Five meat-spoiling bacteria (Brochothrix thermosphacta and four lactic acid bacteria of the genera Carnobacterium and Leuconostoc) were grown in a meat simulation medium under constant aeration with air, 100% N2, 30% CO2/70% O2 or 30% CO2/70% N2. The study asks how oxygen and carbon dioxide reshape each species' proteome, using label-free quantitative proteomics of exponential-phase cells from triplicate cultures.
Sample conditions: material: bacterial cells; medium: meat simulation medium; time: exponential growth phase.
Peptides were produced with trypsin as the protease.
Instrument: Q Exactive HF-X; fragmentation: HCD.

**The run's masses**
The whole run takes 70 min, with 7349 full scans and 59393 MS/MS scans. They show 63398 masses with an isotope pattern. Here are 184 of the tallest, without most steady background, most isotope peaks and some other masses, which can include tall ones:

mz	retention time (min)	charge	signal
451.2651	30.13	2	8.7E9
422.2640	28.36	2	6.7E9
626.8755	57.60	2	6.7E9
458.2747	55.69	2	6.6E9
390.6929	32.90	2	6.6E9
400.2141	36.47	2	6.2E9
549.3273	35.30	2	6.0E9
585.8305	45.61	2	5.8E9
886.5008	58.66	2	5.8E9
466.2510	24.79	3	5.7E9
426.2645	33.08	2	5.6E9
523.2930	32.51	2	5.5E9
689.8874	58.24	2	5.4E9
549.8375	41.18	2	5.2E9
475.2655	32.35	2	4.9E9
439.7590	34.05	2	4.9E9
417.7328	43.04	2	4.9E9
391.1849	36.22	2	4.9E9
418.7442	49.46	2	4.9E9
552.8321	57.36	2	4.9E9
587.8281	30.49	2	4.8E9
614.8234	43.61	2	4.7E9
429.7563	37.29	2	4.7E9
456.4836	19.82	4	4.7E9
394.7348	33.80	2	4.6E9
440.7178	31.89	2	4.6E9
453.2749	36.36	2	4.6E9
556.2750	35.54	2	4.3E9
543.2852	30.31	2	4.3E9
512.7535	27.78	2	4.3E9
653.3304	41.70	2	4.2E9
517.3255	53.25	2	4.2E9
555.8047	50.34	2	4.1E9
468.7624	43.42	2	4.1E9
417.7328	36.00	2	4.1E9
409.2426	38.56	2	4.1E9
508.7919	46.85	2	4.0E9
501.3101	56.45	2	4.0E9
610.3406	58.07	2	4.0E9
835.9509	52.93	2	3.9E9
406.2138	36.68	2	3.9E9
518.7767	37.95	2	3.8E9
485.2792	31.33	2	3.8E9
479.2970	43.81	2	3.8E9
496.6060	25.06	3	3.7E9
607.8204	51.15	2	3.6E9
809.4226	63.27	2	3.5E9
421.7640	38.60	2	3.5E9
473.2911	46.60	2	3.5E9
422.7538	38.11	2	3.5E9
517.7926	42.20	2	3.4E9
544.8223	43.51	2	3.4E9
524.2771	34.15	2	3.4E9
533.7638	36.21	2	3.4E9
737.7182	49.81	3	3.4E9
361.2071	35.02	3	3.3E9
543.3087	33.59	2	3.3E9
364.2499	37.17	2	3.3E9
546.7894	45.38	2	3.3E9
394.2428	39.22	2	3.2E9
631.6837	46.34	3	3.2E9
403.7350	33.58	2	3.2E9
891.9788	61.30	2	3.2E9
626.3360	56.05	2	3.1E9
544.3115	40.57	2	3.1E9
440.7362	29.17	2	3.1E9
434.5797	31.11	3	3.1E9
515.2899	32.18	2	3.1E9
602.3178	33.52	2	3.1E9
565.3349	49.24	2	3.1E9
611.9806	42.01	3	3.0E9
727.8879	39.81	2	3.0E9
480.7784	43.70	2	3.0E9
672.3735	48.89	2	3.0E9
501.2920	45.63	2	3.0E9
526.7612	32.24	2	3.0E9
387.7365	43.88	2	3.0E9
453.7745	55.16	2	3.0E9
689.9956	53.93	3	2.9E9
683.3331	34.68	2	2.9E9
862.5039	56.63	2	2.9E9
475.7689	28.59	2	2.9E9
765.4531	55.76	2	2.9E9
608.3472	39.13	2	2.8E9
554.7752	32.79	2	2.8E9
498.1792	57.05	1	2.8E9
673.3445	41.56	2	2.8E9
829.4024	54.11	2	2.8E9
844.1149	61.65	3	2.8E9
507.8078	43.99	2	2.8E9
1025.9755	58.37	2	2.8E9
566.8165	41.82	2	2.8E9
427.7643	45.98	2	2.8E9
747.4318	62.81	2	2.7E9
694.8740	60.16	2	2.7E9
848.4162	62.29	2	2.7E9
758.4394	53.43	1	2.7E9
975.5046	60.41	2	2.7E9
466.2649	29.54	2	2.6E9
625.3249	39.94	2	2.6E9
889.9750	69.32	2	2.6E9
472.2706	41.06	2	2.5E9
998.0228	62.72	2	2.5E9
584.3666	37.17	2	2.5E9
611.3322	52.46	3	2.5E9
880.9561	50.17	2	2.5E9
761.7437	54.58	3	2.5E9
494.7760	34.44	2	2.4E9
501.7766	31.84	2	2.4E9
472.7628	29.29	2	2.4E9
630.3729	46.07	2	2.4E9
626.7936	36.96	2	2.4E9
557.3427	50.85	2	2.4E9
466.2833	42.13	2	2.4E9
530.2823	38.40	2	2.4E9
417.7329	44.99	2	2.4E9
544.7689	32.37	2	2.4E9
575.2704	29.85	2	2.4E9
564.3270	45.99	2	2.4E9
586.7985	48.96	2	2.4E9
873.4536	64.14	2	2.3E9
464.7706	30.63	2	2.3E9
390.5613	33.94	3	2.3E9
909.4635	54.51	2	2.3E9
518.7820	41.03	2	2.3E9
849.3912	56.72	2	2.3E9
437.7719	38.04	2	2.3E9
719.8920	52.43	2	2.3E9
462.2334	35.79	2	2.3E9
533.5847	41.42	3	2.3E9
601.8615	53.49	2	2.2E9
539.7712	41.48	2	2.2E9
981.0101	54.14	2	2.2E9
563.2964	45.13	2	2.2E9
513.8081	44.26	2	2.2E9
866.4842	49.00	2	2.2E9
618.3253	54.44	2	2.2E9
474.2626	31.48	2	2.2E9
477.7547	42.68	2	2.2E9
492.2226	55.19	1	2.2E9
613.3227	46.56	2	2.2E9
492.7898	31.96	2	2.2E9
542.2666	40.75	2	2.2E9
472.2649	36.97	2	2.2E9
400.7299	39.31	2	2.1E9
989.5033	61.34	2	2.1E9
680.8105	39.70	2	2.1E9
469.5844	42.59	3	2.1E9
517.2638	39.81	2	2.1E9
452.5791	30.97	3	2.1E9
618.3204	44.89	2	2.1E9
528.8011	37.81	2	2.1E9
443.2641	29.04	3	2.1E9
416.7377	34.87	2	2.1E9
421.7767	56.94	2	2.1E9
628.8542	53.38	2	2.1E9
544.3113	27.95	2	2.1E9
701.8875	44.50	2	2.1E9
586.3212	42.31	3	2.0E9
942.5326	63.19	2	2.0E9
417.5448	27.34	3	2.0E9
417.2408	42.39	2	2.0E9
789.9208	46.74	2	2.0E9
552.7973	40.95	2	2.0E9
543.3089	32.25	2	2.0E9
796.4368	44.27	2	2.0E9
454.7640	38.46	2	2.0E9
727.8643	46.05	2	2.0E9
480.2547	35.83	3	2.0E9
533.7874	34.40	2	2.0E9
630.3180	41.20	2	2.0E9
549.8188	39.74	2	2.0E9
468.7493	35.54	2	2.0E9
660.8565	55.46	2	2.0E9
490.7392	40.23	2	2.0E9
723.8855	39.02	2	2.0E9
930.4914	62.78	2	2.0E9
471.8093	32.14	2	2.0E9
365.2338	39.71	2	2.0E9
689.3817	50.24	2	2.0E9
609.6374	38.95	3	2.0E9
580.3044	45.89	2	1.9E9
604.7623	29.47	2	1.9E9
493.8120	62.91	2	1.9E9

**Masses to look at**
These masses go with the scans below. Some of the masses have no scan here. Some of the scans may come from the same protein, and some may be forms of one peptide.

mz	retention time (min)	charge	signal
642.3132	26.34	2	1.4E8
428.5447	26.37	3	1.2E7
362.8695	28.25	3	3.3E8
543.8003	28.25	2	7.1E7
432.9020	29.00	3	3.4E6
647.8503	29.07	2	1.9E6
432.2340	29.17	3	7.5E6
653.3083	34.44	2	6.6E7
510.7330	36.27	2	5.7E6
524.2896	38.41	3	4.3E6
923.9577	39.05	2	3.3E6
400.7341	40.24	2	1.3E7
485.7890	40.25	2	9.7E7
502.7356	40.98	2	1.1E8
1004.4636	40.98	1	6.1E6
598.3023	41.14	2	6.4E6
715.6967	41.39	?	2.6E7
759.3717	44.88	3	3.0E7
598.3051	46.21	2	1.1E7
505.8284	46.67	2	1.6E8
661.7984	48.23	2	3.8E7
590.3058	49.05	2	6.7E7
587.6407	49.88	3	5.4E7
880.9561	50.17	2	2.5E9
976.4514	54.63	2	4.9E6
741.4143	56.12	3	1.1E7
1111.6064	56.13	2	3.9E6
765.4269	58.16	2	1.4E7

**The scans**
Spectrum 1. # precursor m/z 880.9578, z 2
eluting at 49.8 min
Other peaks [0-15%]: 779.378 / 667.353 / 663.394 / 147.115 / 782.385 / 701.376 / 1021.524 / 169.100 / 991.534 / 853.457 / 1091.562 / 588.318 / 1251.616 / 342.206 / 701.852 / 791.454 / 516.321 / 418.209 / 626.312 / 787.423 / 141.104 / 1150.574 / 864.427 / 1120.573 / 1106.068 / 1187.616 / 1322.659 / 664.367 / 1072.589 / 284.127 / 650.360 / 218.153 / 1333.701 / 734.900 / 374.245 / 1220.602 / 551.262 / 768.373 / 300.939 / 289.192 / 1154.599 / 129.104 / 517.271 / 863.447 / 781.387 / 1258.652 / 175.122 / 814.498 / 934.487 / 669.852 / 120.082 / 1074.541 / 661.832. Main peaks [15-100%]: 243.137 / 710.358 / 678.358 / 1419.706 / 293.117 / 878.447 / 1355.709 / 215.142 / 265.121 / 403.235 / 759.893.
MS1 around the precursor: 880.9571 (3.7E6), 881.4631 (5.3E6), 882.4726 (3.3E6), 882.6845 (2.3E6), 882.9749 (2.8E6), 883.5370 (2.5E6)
Proposed peptide: LEVPATESFHFEGGIK 0.99
Labelled peaks: imm(F) 120.082 | y1-H2O 129.104 | internal PA-CO 141.104 | y1 147.115 | internal PA 169.100 | a2 215.142 | b2 243.137 | b3 342.206 | y4 374.245 | y11^2 626.312 | y6 650.360 | y12^2 661.832 | y13-NH3^2 701.852 | y13^2 710.358 | y14^2 759.893 | y7 787.423 | y8 934.487 | y9 1021.524 | y10 1150.574 | y11 1251.616 | y12 1322.659 | y13 1419.706
Probably mixed in: EYLPADGNSLLAVQDR (2+, m/z 880.96): y1 175.122 | b2 293.117 | y3 418.209 | y5 588.318 | y10 1072.589 | y11 1187.616 | y12 1258.652 | y13 1355.709

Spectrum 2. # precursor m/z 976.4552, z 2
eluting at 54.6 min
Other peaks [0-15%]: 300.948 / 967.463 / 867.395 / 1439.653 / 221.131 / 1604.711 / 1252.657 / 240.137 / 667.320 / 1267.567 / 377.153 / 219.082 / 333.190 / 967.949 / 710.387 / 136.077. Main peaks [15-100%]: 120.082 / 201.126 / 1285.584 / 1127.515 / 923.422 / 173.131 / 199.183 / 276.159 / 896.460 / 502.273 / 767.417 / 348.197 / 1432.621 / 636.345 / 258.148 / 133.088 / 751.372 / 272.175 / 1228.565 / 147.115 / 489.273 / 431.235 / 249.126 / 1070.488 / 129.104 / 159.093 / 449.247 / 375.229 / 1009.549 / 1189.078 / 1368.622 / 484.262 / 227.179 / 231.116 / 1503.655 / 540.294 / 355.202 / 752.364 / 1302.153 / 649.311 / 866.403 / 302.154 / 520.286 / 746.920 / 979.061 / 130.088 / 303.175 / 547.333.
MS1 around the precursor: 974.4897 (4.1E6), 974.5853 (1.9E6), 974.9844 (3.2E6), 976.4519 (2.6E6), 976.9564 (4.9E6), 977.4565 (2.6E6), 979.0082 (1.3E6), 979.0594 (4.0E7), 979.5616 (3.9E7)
Proposed peptide: SLFTAM(ox)GTGFGDDFNVEK 0.99
Labelled peaks: imm(F) 120.082 | y1-H2O 129.104 | y1-NH3 130.088 | y1 147.115 | a2 173.131 | b2 201.126 | internal AM(ox) 219.082 | internal FT-CO 221.131 | internal FT-H2O 231.116 | internal FT 249.126 | y2-H2O 258.148 | y2 276.159 | b3 348.197 | y3 375.229 | internal DFN 377.153 | b4-H2O 431.235 | b4 449.247 | y4 489.273 | b5-H2O 502.273 | b5 520.286 | y5 636.345 | b6-H2O 649.311 | b6 667.320 | y6 751.372 | y7 866.403 | y16-H2O^2 867.395 | y8 923.422 | precursor-NH3^2 967.949 | y9 1070.488 | y10 1127.515 | y11 1228.565 | y12-H2O 1267.567 | y12 1285.584 | y13-CH4SO 1368.622 | y13 1432.621 | y14-CH4SO 1439.653 | y14 1503.655 | y15 1604.711

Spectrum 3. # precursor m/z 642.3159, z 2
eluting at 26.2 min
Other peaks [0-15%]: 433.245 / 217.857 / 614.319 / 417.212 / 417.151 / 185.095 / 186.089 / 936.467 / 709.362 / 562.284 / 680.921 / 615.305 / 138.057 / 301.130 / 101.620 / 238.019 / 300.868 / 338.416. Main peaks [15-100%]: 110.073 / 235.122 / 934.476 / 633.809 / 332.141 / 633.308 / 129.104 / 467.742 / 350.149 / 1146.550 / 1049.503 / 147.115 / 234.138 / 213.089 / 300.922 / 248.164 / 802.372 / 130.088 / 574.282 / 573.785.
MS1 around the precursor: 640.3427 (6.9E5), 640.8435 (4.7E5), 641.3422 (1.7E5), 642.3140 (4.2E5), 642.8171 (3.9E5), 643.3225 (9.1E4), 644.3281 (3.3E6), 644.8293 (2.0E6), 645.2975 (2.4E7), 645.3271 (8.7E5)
Proposed peptide: HPDPQFEGQTK 0.99
Labelled peaks: imm(H) 110.073 | y1-H2O 129.104 | y1-NH3 130.088 | y1 147.115 | internal PD-CO 185.095 | internal GQ 186.089 | internal PD 213.089 | b2 235.122 | y2 248.164 | b3-H2O 332.141 | b3 350.149 | y4 433.245 | y8^2 467.742 | y5 562.284 | y10^2 573.785 | y10^2 isotope 574.282 | precursor-H2O^2 633.308 | precursor-NH3^2 633.809 | y6 709.362 | y8 934.476 | y9 1049.503 | y10 1146.550

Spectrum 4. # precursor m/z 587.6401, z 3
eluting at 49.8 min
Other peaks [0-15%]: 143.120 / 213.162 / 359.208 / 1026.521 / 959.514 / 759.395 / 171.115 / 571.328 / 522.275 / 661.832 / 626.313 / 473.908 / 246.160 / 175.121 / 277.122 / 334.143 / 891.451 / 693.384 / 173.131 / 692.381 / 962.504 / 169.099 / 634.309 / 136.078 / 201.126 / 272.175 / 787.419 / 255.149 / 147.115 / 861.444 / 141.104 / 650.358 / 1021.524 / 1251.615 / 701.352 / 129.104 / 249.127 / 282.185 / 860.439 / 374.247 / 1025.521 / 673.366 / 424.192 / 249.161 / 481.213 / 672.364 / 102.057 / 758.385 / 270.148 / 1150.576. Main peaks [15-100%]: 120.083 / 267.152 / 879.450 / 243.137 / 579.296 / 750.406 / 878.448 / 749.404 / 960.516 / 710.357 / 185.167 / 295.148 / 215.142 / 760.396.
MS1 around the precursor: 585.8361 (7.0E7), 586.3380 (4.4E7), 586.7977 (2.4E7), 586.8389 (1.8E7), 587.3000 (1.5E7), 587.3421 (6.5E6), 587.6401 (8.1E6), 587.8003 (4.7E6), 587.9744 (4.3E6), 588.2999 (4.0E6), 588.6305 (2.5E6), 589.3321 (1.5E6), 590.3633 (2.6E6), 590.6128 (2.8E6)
Same neutral mass as scan 1, in a different charge state and at about the same time. Recurring here: scan 1's y6, y7, y9, y10, y11, y11^2, y12^2 and y13^2.
Proposed peptide: LEVPATESFHFEGGIK 0.99
Labelled peaks: imm(E) 102.057 | imm(F) 120.083 | y1-H2O 129.104 | y1 147.115 | a2 215.142 | b2 243.137 | internal PAT 270.148 | internal FEG 334.143 | y4 374.247 | y13^3 473.908 | y11^2 626.313 | y6 650.358 | y12^2 661.832 | y13-H2O^2 701.352 | y13^2 710.357 | y7 787.419 | y9 1021.524 | y10 1150.576 | y11 1251.615
Probably mixed in: FFEGLGYSPR (2+, m/z 586.80): y1 175.121 | y2 272.175 | b2 295.148 | y3 359.208 | b3 424.192 | b4 481.213 | y4 522.275 | y5 579.296 | y6 692.381 | y7 749.404 | y8 878.448 | y9 1025.521

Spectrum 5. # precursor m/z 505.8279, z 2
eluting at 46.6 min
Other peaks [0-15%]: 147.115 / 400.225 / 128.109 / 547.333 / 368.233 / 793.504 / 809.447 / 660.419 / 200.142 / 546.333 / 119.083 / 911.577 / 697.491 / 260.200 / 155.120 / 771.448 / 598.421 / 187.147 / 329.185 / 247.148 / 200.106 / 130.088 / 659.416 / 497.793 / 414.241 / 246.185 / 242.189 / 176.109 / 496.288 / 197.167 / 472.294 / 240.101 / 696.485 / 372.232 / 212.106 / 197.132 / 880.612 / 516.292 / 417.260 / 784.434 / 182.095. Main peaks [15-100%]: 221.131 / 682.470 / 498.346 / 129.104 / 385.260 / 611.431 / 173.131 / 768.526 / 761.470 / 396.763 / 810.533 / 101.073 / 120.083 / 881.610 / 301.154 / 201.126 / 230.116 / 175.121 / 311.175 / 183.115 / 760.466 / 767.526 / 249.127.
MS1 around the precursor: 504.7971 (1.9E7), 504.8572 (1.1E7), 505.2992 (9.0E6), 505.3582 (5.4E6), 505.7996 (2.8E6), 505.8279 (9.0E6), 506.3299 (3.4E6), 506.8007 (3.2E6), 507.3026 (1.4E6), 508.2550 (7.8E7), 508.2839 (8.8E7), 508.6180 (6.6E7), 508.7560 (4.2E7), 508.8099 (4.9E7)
Proposed peptide: VTQAILPIR 0.99
Labelled peaks: imm(Q) 101.073 | a2 173.131 | y1 175.121 | b2-H2O 183.115 | internal QA 200.106 | b2 201.126 | internal TQ-H2O 212.106 | internal TQ 230.116 | internal TQA 301.154 | b3-H2O 311.175 | b3 329.185 | y3-NH3 368.233 | a4 372.232 | y3 385.260 | b4 400.225 | internal TQAI 414.241 | b5-NH3 496.288 | y4 498.346 | y5 611.431 | y6 682.470 | y7-NH3 793.504 | y7 810.533 | y8 911.577

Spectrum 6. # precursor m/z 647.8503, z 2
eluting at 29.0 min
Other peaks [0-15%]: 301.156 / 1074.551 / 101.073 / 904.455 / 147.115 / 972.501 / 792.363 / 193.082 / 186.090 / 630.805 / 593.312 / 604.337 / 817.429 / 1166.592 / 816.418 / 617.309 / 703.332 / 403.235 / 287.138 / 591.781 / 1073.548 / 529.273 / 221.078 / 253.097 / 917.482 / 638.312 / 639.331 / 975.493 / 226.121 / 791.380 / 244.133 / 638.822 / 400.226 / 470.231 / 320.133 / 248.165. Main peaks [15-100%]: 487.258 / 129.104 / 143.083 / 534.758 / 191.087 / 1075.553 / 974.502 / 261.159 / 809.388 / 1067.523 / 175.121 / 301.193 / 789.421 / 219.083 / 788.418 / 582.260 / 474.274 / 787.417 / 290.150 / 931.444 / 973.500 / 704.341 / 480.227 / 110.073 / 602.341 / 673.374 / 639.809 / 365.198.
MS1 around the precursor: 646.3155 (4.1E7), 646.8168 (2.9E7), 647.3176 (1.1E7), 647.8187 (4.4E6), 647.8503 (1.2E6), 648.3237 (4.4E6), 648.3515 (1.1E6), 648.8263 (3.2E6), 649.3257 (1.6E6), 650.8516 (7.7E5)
Proposed peptide: KVYSLSGGEAQR 0.90
Labelled peaks: imm(Q) 101.073 | y1 175.121 | y6 617.309 | precursor-NH3^2 639.331 | y7 704.341 | y8 817.429 | y9 904.455 | b10-H2O 974.502 | b10-NH3 975.493 | y10 1067.523 | y11 1166.592
Probably mixed in: LNHDLTDPENK (2+, m/z 648.32): y1 147.115 | y2 261.159 | b3 365.198 | b4 480.227 | y4 487.258 | b5 593.312 | y6 703.332 | b7 809.388 | y7 816.418 | y8 931.444

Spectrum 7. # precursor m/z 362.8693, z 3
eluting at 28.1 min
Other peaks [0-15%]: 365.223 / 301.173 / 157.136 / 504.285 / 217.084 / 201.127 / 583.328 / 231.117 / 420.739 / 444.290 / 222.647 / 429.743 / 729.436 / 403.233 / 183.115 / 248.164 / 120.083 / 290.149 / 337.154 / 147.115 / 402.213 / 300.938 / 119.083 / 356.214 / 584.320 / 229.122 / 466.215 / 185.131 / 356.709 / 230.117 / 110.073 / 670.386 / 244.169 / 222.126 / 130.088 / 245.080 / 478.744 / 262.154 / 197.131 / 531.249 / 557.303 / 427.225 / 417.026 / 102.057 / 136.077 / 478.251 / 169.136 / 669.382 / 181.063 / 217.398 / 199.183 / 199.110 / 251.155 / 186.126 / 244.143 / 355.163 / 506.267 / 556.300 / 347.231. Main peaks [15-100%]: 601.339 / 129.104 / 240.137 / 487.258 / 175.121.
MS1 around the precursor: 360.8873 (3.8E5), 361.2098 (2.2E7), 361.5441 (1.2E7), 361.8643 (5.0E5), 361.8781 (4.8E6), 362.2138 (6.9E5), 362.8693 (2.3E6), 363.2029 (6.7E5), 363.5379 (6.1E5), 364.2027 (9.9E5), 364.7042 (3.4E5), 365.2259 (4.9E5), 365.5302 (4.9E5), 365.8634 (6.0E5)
Proposed peptide: LDEKPTIDR 0.99
Labelled peaks: imm(E) 102.057 | y1 175.121 | internal PT 199.110 | a2 201.127 | internal DE-CO 217.084 | b2 229.122 | internal DE 245.080 | y2 290.149 | y5^2 301.173 | y6-H2O^2 356.214 | y6-NH3^2 356.709 | y6^2 365.223 | y3 403.233 | y7-H2O^2 420.739 | internal PTID 427.225 | y7^2 429.743 | y8-H2O^2 478.251 | y8-NH3^2 478.744 | y8^2 487.258 | y4 504.285 | y5-H2O 583.328 | y5 601.339 | y6 729.436

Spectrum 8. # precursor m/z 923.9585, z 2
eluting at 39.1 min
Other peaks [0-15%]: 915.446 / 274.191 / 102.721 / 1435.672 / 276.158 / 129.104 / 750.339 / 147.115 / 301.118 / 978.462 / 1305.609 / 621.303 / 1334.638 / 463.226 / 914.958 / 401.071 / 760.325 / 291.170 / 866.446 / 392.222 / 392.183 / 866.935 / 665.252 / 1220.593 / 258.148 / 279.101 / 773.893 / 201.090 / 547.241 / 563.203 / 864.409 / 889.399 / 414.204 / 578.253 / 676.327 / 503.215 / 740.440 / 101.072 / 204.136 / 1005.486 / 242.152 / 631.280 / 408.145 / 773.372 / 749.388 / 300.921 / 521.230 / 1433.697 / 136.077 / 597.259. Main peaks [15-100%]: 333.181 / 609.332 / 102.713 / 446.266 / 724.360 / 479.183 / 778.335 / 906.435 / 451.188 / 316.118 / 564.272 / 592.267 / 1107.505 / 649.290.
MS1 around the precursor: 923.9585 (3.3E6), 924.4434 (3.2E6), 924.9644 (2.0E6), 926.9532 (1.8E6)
Proposed peptide: N(deam)GQLKDNAESLTGEDVR 0.45; or something unlisted 0.55
Labelled peaks: imm(Q) 101.072 | y2 274.191 | b3 301.118 | b4 414.204 | b10-NH3^2 521.230 | y6 676.327 | y14^2 773.893 | y16^2 866.446 | precursor-H2O^2 914.958 | precursor-NH3^2 915.446 | y9 1005.486 | y12 1305.609 | y13 1433.697

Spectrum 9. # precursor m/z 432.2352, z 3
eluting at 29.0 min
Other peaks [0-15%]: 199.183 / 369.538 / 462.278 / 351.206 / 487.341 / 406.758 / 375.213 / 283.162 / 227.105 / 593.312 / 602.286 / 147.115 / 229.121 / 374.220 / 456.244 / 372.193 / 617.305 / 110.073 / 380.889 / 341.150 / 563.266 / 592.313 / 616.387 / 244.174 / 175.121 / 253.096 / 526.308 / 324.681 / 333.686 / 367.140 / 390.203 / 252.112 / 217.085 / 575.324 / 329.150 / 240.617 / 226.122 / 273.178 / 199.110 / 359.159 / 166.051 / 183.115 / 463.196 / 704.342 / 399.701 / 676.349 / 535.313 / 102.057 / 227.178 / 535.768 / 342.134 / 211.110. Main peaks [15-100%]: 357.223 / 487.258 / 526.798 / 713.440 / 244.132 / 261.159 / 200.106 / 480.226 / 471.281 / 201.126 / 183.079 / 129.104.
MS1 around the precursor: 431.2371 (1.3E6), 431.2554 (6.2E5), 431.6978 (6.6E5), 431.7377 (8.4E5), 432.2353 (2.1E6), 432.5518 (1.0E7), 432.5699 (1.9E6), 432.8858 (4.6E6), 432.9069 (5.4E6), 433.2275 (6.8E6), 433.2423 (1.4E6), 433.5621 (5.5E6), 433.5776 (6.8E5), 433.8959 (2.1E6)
Same neutral mass as scan 6, at another charge and at about the same time. Shared peaks include that scan's y1, y6 and y7.
Proposed peptide: KVYSLSGGEAQR 0.90
Labelled peaks: y1 175.121 | y3 374.220 | y6 617.305 | y7 704.342

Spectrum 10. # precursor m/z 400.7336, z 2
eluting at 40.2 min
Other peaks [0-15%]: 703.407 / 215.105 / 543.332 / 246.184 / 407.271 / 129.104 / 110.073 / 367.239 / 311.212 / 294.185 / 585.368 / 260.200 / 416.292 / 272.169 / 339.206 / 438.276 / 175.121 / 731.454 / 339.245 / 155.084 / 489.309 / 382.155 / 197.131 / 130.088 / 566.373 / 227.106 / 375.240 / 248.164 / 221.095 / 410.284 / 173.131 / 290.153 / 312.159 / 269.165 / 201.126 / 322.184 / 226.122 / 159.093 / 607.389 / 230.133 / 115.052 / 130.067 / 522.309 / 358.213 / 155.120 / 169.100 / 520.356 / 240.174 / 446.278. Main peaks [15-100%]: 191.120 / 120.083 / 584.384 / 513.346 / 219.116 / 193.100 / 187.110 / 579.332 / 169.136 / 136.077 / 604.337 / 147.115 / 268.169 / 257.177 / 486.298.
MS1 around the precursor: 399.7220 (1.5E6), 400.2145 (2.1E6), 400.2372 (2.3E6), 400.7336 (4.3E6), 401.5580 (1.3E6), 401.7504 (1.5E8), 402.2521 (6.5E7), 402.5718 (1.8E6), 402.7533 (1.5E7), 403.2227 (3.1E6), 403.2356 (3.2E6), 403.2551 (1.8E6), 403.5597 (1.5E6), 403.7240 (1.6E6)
Proposed peptide: PVDIQTK 0.75; or something unlisted 0.25
Labelled peaks: y1-H2O 129.104 | y1-NH3 130.088 | y1 147.115 | a2 169.136 | b2 197.131 | y2 248.164 | b3 312.159 | y3-H2O 358.213 | y4 489.309 | y5 604.337 | y6 703.407

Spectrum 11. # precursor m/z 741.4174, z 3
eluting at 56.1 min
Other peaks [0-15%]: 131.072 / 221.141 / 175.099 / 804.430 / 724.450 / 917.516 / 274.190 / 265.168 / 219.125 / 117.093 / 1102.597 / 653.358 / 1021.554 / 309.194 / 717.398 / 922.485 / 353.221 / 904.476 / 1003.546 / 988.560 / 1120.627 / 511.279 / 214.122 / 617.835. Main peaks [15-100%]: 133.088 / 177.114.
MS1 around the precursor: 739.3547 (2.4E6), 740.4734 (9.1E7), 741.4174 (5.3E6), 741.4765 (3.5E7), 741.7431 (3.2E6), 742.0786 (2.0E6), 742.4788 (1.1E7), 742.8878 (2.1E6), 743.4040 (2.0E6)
Proposed peptide: VSGGLHGVGASVVNALSTNLDVR 0.90
Labelled peaks: y2 274.190 | b12^2 511.279 | b14^2 617.835 | b15^2 653.358 | y6 717.398 | y7 804.430 | b11-H2O 904.476 | y8 917.516 | b11 922.485 | y9 988.560 | b12-H2O 1003.546 | b12 1021.554 | y10 1102.597 | b13 1120.627

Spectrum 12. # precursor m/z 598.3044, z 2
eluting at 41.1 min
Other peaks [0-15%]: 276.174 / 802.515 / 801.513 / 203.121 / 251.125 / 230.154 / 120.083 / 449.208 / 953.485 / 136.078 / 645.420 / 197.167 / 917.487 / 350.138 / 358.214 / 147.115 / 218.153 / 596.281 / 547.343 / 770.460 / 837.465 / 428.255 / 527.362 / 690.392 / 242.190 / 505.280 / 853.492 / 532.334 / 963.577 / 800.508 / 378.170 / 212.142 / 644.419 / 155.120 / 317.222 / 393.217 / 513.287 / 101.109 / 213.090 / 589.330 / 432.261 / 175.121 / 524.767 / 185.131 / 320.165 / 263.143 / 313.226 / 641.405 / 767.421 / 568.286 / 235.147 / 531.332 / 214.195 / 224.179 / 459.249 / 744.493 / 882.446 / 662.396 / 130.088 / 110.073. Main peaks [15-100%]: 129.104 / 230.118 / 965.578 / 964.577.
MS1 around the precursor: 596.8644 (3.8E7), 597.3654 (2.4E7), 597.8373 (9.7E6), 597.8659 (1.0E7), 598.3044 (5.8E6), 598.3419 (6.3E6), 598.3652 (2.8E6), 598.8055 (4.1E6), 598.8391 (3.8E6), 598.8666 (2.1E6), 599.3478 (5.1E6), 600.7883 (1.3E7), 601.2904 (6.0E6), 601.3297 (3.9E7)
Proposed peptide: FMM(ox)ENPIVAK 0.90
Labelled peaks: imm(K) 101.109 | imm(F) 120.083 | y1-H2O 129.104 | y1-NH3 130.088 | y1 147.115 | y2 218.153 | a2 251.125 | y3 317.222 | y8^2 459.249 | y9^2 524.767 | y5 527.362 | y6 641.405 | y8-CH4SO 853.492 | y8 917.487
Probably mixed in: TKYGVLVGSIR (2+, m/z 596.86): y1 175.121 | b2 230.154 | b3 393.217 | y4 432.261 | y5 531.332 | y6 644.419 | b6 662.396 | y8 800.508 | y9 963.577

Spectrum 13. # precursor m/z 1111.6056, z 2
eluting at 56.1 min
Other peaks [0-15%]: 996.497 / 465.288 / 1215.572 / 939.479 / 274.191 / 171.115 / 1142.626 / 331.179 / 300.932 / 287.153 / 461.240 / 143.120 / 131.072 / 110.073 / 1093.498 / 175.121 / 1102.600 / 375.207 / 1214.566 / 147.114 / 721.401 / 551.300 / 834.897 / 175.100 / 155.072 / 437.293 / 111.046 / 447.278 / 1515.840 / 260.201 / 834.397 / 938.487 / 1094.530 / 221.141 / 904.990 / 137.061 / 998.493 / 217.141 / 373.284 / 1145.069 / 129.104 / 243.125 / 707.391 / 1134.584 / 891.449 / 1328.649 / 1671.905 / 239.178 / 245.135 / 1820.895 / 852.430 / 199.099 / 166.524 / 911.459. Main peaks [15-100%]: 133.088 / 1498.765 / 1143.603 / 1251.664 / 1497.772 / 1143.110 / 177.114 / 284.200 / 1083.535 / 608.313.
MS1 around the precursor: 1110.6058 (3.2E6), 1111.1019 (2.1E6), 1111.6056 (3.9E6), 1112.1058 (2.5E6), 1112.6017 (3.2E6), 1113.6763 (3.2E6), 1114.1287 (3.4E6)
Proposed peptide: VSGGLHGVGASVVNALSTNLDVR 0.90
Labelled peaks: imm(H) 110.073 | y1 175.121 | y2 274.191 | b6 551.300 | b7 608.313 | b8 707.391 | y14-NH3^2 721.401 | y18^2 904.990 | y10 1102.600 | y15 1515.840 | y17 1671.905

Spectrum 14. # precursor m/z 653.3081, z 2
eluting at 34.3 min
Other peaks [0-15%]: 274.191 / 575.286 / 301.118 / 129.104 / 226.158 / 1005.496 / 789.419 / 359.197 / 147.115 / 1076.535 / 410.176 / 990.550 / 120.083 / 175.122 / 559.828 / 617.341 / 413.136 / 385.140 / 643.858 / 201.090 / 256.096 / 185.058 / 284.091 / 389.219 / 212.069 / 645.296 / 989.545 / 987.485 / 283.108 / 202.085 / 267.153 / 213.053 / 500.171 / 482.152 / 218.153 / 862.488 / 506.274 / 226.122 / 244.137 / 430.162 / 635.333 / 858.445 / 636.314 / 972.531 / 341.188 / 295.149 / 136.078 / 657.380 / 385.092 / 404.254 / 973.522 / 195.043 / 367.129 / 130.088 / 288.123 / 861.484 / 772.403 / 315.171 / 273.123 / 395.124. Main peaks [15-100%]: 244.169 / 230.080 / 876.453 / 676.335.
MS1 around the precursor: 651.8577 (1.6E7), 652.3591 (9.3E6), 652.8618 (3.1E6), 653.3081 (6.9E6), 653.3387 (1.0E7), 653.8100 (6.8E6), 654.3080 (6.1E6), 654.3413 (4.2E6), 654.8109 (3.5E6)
Proposed peptide: DNAESLTGEDVR 0.99
Labelled peaks: y1 175.122 | internal AE 201.090 | a2 202.085 | b2-H2O 212.069 | b2-NH3 213.053 | b2 230.080 | a3 273.123 | y2 274.191 | b3-H2O 283.108 | b3-NH3 284.091 | internal AES 288.123 | b3 301.118 | internal SLTG 359.197 | y3 389.219 | b4-NH3 413.136 | b4 430.162 | b5-NH3 500.171 | y5 575.286 | y6 676.335 | y7 789.419 | y8-H2O 858.445 | y8 876.453 | y9-H2O 987.485 | y9 1005.496 | y10 1076.535

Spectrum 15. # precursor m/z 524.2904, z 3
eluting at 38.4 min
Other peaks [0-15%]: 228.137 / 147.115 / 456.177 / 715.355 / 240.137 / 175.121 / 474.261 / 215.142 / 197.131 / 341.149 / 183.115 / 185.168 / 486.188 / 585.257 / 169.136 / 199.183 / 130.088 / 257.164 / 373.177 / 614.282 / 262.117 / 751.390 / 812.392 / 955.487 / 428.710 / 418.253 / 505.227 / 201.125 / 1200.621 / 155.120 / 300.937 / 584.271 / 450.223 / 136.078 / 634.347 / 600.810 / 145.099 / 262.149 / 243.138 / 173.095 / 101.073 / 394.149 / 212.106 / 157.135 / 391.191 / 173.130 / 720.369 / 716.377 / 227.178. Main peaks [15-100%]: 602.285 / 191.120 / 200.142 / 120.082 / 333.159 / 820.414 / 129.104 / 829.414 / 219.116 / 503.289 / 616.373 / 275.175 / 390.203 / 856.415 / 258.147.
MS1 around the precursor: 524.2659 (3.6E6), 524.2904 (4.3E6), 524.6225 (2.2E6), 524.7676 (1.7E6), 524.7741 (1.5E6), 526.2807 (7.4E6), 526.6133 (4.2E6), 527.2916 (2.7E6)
Proposed peptide: IEKPDTGDVLIDQK 0.99
Labelled peaks: imm(Q) 101.073 | y1-H2O 129.104 | y1-NH3 130.088 | y1 147.115 | a2 215.142 | b2 243.138 | y2-H2O 257.164 | y2-NH3 258.147 | y2 275.175 | y3-NH3 373.177 | y3 390.203 | b8^2 428.710 | internal PDTGD 486.188 | y4 503.289 | internal PDTGDV 585.257 | y11^2 600.810 | y5 616.373 | b8 856.415 | b9 955.487 | y11 1200.621

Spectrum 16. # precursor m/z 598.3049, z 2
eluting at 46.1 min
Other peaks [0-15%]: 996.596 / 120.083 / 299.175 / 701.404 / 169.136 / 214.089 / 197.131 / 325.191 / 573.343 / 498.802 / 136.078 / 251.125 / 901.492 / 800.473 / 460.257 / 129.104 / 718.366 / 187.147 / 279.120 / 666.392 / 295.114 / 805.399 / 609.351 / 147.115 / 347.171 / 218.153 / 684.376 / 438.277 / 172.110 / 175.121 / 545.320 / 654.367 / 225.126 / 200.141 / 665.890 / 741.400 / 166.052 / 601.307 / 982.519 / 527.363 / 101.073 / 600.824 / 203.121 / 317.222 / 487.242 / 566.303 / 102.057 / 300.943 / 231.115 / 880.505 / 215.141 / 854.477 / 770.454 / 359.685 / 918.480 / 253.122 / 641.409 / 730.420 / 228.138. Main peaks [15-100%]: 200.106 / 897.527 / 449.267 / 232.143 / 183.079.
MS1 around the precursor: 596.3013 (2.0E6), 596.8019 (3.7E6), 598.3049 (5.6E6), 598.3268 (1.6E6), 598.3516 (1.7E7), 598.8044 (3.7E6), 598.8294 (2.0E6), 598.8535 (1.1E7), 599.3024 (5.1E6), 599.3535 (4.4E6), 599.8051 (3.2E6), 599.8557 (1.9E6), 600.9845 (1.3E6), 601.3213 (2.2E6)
Same precursor as scan 12, but 5 min later. A modification may sit on another residue here, which would move the fragments between the two sites. The peaks in common include scan 12's y1, y2, y3, y5 and y6.
Proposed peptide: FM(ox)MENPIVAK 0.70; or FMM(ox)ENPIVAK 0.20
Labelled peaks (first sequence): imm(E) 102.057 | imm(F) 120.083 | y1-H2O 129.104 | y1 147.115 | y2-H2O 200.141 | y2 218.153 | b2-CH4SO 231.115 | b2 295.114 | y3 317.222 | y5 527.363 | precursor-CH4SO^2 566.303 | y6 641.409 | y7 770.454 | y8 901.492

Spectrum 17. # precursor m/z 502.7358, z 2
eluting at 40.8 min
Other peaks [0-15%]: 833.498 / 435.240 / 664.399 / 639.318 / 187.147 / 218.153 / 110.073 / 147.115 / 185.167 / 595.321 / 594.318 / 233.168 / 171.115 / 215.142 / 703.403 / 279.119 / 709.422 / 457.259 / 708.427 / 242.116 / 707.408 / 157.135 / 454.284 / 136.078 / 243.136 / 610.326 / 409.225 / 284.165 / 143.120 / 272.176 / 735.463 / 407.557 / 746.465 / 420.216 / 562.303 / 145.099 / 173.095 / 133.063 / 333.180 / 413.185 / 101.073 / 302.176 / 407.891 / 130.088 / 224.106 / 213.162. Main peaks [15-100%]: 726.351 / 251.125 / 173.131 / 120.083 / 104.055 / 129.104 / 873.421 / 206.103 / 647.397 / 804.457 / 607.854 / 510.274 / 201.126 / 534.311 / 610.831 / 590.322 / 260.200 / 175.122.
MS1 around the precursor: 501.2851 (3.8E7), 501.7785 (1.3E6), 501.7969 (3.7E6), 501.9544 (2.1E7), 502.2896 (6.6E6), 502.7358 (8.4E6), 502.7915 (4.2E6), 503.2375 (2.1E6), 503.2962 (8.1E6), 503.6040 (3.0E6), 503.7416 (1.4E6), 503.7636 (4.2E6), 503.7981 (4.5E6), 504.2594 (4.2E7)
Proposed peptide: MFSETFSR 0.99
Labelled peaks: imm(M) 104.055 | imm(F) 120.083 | y1 175.122 | a2 251.125 | b2 279.119 | y3 409.225 | y4 510.274 | y5 639.318 | y6 726.351 | y7 873.421

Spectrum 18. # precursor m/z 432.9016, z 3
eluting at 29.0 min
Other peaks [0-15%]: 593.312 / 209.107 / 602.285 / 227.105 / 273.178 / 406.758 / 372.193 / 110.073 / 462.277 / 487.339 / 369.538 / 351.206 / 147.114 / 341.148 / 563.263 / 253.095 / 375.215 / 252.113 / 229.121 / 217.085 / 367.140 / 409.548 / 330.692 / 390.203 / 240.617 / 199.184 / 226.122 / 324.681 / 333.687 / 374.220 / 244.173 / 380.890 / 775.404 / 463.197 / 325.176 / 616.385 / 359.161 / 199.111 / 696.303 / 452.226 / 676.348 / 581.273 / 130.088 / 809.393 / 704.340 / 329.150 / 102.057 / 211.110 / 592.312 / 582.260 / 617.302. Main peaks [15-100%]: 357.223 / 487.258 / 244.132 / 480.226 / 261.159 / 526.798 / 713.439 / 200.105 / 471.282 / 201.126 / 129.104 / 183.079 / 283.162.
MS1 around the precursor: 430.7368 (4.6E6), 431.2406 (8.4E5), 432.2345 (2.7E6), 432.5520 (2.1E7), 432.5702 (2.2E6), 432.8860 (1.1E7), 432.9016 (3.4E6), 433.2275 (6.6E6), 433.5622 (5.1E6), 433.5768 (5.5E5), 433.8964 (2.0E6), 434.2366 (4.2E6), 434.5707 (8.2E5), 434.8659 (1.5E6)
Proposed peptide: KVYSLSGGEAQR via the M+2 peak 0.30; or something unlisted 0.70
Labelled peaks: b6-H2O^2 330.692 | y3 374.220 | b9-H2O^2 452.226 | y6 617.302 | y7 704.340 | b8-NH3 775.404

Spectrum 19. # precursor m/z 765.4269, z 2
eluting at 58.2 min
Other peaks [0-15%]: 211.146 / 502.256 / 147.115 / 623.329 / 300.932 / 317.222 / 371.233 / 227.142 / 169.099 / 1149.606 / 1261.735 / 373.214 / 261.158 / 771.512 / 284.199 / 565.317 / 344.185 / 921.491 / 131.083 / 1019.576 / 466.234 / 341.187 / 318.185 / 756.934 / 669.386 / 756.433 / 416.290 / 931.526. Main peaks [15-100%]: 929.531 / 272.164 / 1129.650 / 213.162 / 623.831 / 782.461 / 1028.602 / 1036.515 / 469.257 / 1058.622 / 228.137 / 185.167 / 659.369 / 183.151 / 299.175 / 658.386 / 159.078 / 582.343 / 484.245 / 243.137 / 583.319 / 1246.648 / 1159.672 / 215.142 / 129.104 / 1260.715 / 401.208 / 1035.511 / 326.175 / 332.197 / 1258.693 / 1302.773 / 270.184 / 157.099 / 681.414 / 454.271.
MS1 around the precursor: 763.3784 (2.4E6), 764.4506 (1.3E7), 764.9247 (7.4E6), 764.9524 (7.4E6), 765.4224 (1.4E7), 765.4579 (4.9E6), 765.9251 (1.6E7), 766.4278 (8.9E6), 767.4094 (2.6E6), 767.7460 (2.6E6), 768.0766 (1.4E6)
Proposed peptide: SALETVFTVLHAGGK 0.99
Labelled peaks: y1-H2O 129.104 | a2 131.083 | y1 147.115 | b2 159.078 | y3 261.158 | b3 272.164 | internal LET-H2O 326.175 | y4 332.197 | internal LET 344.185 | a4 373.214 | b4 401.208 | y5 469.257 | b5-H2O 484.245 | b5 502.256 | y6-NH3 565.317 | y6 582.343 | b6-H2O 583.319 | y7 681.414 | y8 782.461 | y9 929.531 | y10 1028.602 | y11 1129.650 | y12 1258.693
Probably mixed in: GVLTTGTEIEIVGLK (2+, m/z 765.45): b2 157.099 | b3 270.184 | y3 317.222 | b4 371.233 | y4 416.290 | y7 771.512 | y10 1058.622 | y11 1159.672 | y12 1260.715

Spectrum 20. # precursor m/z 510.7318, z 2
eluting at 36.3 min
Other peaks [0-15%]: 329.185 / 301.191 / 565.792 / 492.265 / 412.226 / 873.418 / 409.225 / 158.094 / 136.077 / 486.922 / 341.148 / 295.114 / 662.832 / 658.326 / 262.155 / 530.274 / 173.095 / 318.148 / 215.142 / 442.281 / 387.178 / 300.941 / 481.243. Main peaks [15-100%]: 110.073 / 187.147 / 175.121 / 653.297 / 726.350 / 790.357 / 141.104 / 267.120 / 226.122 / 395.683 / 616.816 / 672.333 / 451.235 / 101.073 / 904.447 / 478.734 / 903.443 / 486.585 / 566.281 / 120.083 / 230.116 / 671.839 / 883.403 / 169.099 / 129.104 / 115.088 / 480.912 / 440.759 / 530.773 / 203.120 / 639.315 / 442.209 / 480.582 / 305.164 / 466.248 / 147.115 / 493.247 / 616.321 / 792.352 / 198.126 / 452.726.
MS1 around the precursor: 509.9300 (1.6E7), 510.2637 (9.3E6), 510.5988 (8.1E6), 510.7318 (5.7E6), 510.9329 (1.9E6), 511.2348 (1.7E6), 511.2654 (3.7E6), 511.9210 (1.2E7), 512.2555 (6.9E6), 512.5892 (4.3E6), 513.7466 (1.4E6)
Relative to scan 17, the neutral mass is about 15.99 Da heavier. Recurring here: that scan's y1, y3, y5, y6 and y7. Shifted by that mass: that scan's b2 to 295.114.
Proposed peptide: M(ox)FSETFSR 0.99
Labelled peaks: imm(F) 120.083 | y1-NH3 158.094 | y1 175.121 | y2 262.155 | a2 267.120 | b2 295.114 | b3-CH4SO 318.148 | y3 409.225 | precursor-CH4SO^2 478.734 | y4-H2O 492.265 | y4-NH3 493.247 | y5 639.315 | y6 726.350 | y7 873.418
Probably mixed in: APQTAGVIHSDFER (3+, m/z 509.93): b2 169.099 | y3 451.235 | y5 653.297 | y6 790.357 | y7 903.443

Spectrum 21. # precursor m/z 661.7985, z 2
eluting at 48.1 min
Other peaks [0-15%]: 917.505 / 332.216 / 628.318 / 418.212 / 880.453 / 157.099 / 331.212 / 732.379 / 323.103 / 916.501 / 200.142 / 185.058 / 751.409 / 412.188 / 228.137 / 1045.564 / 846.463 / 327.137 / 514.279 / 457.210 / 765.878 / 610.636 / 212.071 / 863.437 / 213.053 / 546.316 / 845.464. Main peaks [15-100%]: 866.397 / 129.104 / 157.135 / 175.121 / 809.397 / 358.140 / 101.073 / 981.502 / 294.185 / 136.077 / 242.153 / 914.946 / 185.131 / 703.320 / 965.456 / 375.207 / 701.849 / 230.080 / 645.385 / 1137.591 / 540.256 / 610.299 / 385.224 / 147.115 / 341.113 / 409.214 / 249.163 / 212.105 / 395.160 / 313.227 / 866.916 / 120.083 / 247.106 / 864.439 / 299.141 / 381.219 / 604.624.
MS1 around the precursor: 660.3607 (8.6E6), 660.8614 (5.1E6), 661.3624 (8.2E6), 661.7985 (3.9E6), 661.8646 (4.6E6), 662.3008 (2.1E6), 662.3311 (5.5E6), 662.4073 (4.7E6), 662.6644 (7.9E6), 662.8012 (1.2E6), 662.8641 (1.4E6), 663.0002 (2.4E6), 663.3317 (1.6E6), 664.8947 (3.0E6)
Proposed peptide: DNQVYYMDFK 0.99
Labelled peaks: imm(Q) 101.073 | imm(F) 120.083 | y1-H2O 129.104 | imm(Y) 136.077 | y1 147.115 | b2-H2O 212.071 | b2-NH3 213.053 | b2 230.080 | y2 294.185 | b3-NH3 341.113 | b3 358.140 | y3 409.214 | b4 457.210 | y4 540.256 | y5 703.320 | y7 965.456

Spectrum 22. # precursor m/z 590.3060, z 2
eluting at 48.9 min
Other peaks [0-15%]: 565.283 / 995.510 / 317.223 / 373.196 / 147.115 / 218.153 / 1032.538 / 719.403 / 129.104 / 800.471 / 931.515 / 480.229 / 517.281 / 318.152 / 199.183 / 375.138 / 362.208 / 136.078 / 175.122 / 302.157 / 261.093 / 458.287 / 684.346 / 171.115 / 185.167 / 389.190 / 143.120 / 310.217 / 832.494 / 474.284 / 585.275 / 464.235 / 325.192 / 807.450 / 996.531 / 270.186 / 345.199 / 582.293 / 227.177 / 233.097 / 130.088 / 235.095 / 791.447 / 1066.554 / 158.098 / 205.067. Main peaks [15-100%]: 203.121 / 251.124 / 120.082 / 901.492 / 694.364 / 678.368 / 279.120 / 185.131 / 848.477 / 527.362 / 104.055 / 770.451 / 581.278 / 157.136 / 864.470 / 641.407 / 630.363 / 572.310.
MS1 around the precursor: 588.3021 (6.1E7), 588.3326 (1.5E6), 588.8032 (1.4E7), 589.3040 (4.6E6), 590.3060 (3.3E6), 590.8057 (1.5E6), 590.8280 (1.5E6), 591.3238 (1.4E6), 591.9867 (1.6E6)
Compared with scan 12, the neutral mass is about 16.00 Da lighter. The peaks in common include that scan's y1, y2, y3, y5 and y6. Moved by the same mass: scan 12's y8 to 901.492.
Proposed peptide: FMMENPIVAK 0.99
Labelled peaks: imm(M) 104.055 | imm(F) 120.082 | y1-H2O 129.104 | y1-NH3 130.088 | y1 147.115 | y2 218.153 | a2 251.124 | b2 279.120 | internal PIV 310.217 | y3 317.223 | internal NPI 325.192 | internal MEN 375.138 | y5 527.362 | y6 641.407 | y7 770.451 | y8 901.492 | y9 1032.538

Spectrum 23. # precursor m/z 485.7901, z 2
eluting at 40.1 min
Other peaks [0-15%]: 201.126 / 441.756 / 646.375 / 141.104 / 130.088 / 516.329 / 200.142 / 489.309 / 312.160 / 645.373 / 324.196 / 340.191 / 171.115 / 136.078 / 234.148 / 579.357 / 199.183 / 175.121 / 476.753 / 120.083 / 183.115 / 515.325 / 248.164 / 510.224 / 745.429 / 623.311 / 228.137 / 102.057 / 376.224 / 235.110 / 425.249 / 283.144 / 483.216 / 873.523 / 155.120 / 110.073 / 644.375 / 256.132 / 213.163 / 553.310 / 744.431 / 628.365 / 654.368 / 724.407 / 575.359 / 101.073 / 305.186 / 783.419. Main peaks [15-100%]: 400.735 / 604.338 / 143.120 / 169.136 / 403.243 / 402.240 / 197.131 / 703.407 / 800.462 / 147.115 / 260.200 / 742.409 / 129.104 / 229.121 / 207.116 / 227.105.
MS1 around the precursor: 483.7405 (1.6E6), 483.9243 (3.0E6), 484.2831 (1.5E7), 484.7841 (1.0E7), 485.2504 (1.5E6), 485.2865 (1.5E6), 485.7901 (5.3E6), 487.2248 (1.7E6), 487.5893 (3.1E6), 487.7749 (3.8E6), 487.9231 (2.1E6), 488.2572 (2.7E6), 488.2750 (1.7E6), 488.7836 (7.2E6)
Proposed peptide: GIPVDIQTK 0.99
Labelled peaks: imm(Q) 101.073 | y1-H2O 129.104 | y1-NH3 130.088 | a2 143.120 | y1 147.115 | b2 171.115 | y2 248.164 | internal PVD 312.160 | y3 376.224 | y7^2 400.735 | y4 489.309 | y5 604.338 | y6 703.407 | y7 800.462

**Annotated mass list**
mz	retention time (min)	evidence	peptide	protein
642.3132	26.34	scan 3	HPDPQFEGQTK	gyrB
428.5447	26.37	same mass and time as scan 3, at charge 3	HPDPQFEGQTK	gyrB
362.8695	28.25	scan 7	LDEKPTIDR	gyrB
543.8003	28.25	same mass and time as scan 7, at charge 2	LDEKPTIDR	gyrB
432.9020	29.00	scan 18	KVYSLSGGEAQR via the M+2 peak (only a guess)	ATP-binding cassette domain-containing protein (A0A9Q3XU01), if the peptide is right
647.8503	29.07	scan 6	KVYSLSGGEAQR	ATP-binding cassette domain-containing protein (A0A9Q3XU01)
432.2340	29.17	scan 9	KVYSLSGGEAQR	ATP-binding cassette domain-containing protein (A0A9Q3XU01)
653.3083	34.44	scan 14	DNAESLTGEDVR	gyrB
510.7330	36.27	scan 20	M(ox)FSETFSR	gyrB
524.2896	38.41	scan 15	IEKPDTGDVLIDQK	ATP-binding cassette domain-containing protein (A0A9Q3XU01)
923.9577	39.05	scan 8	N(deam)GQLKDNAESLTGEDVR (only a guess)	gyrB, if the peptide is right
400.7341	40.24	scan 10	PVDIQTK (uncertain)	gyrB, if the peptide is right
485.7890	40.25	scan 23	GIPVDIQTK	gyrB
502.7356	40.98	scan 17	MFSETFSR	gyrB
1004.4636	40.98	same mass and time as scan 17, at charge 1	MFSETFSR	gyrB
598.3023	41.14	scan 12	FMM(ox)ENPIVAK	gyrB
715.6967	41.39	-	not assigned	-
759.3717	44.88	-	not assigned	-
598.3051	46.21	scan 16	FM(ox)MENPIVAK (site uncertain)	gyrB
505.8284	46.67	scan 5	VTQAILPIR	gyrB
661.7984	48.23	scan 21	DNQVYYMDFK	gyrB
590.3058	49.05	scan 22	FMMENPIVAK	gyrB
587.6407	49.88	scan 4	LEVPATESFHFEGGIK	gyrB
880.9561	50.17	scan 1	LEVPATESFHFEGGIK	gyrB
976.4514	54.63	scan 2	SLFTAM(ox)GTGFGDDFNVEK	gyrB
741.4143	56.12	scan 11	VSGGLHGVGASVVNALSTNLDVR	gyrB
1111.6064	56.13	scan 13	VSGGLHGVGASVVNALSTNLDVR	gyrB
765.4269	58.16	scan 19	SALETVFTVLHAGGK	gyrB

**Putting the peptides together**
- Scans 1, 2, 3, 4, 5, 7, 11, 12, 13, 14, 16, 17, 19, 20, 21, 22 and 23: 12 peptides of DNA gyrase subunit B (gyrB, A0ABM9V4C7). These scans cover residues 106-114, 118-132, 140-162, 166-175, 186-194, 241-256, 338-349, 360-370, 385-402, 472-480 and 502-519 of its 669 residues. Scans 8 and 10 may belong here too.
- Scans 6, 9 and 15: 2 peptides of ATP-binding cassette domain-containing protein (KIJ12_03695, A0A9Q3XU01). These scans cover residues 50-63 and 131-142 of its 207 residues. Scan 18 may belong here too.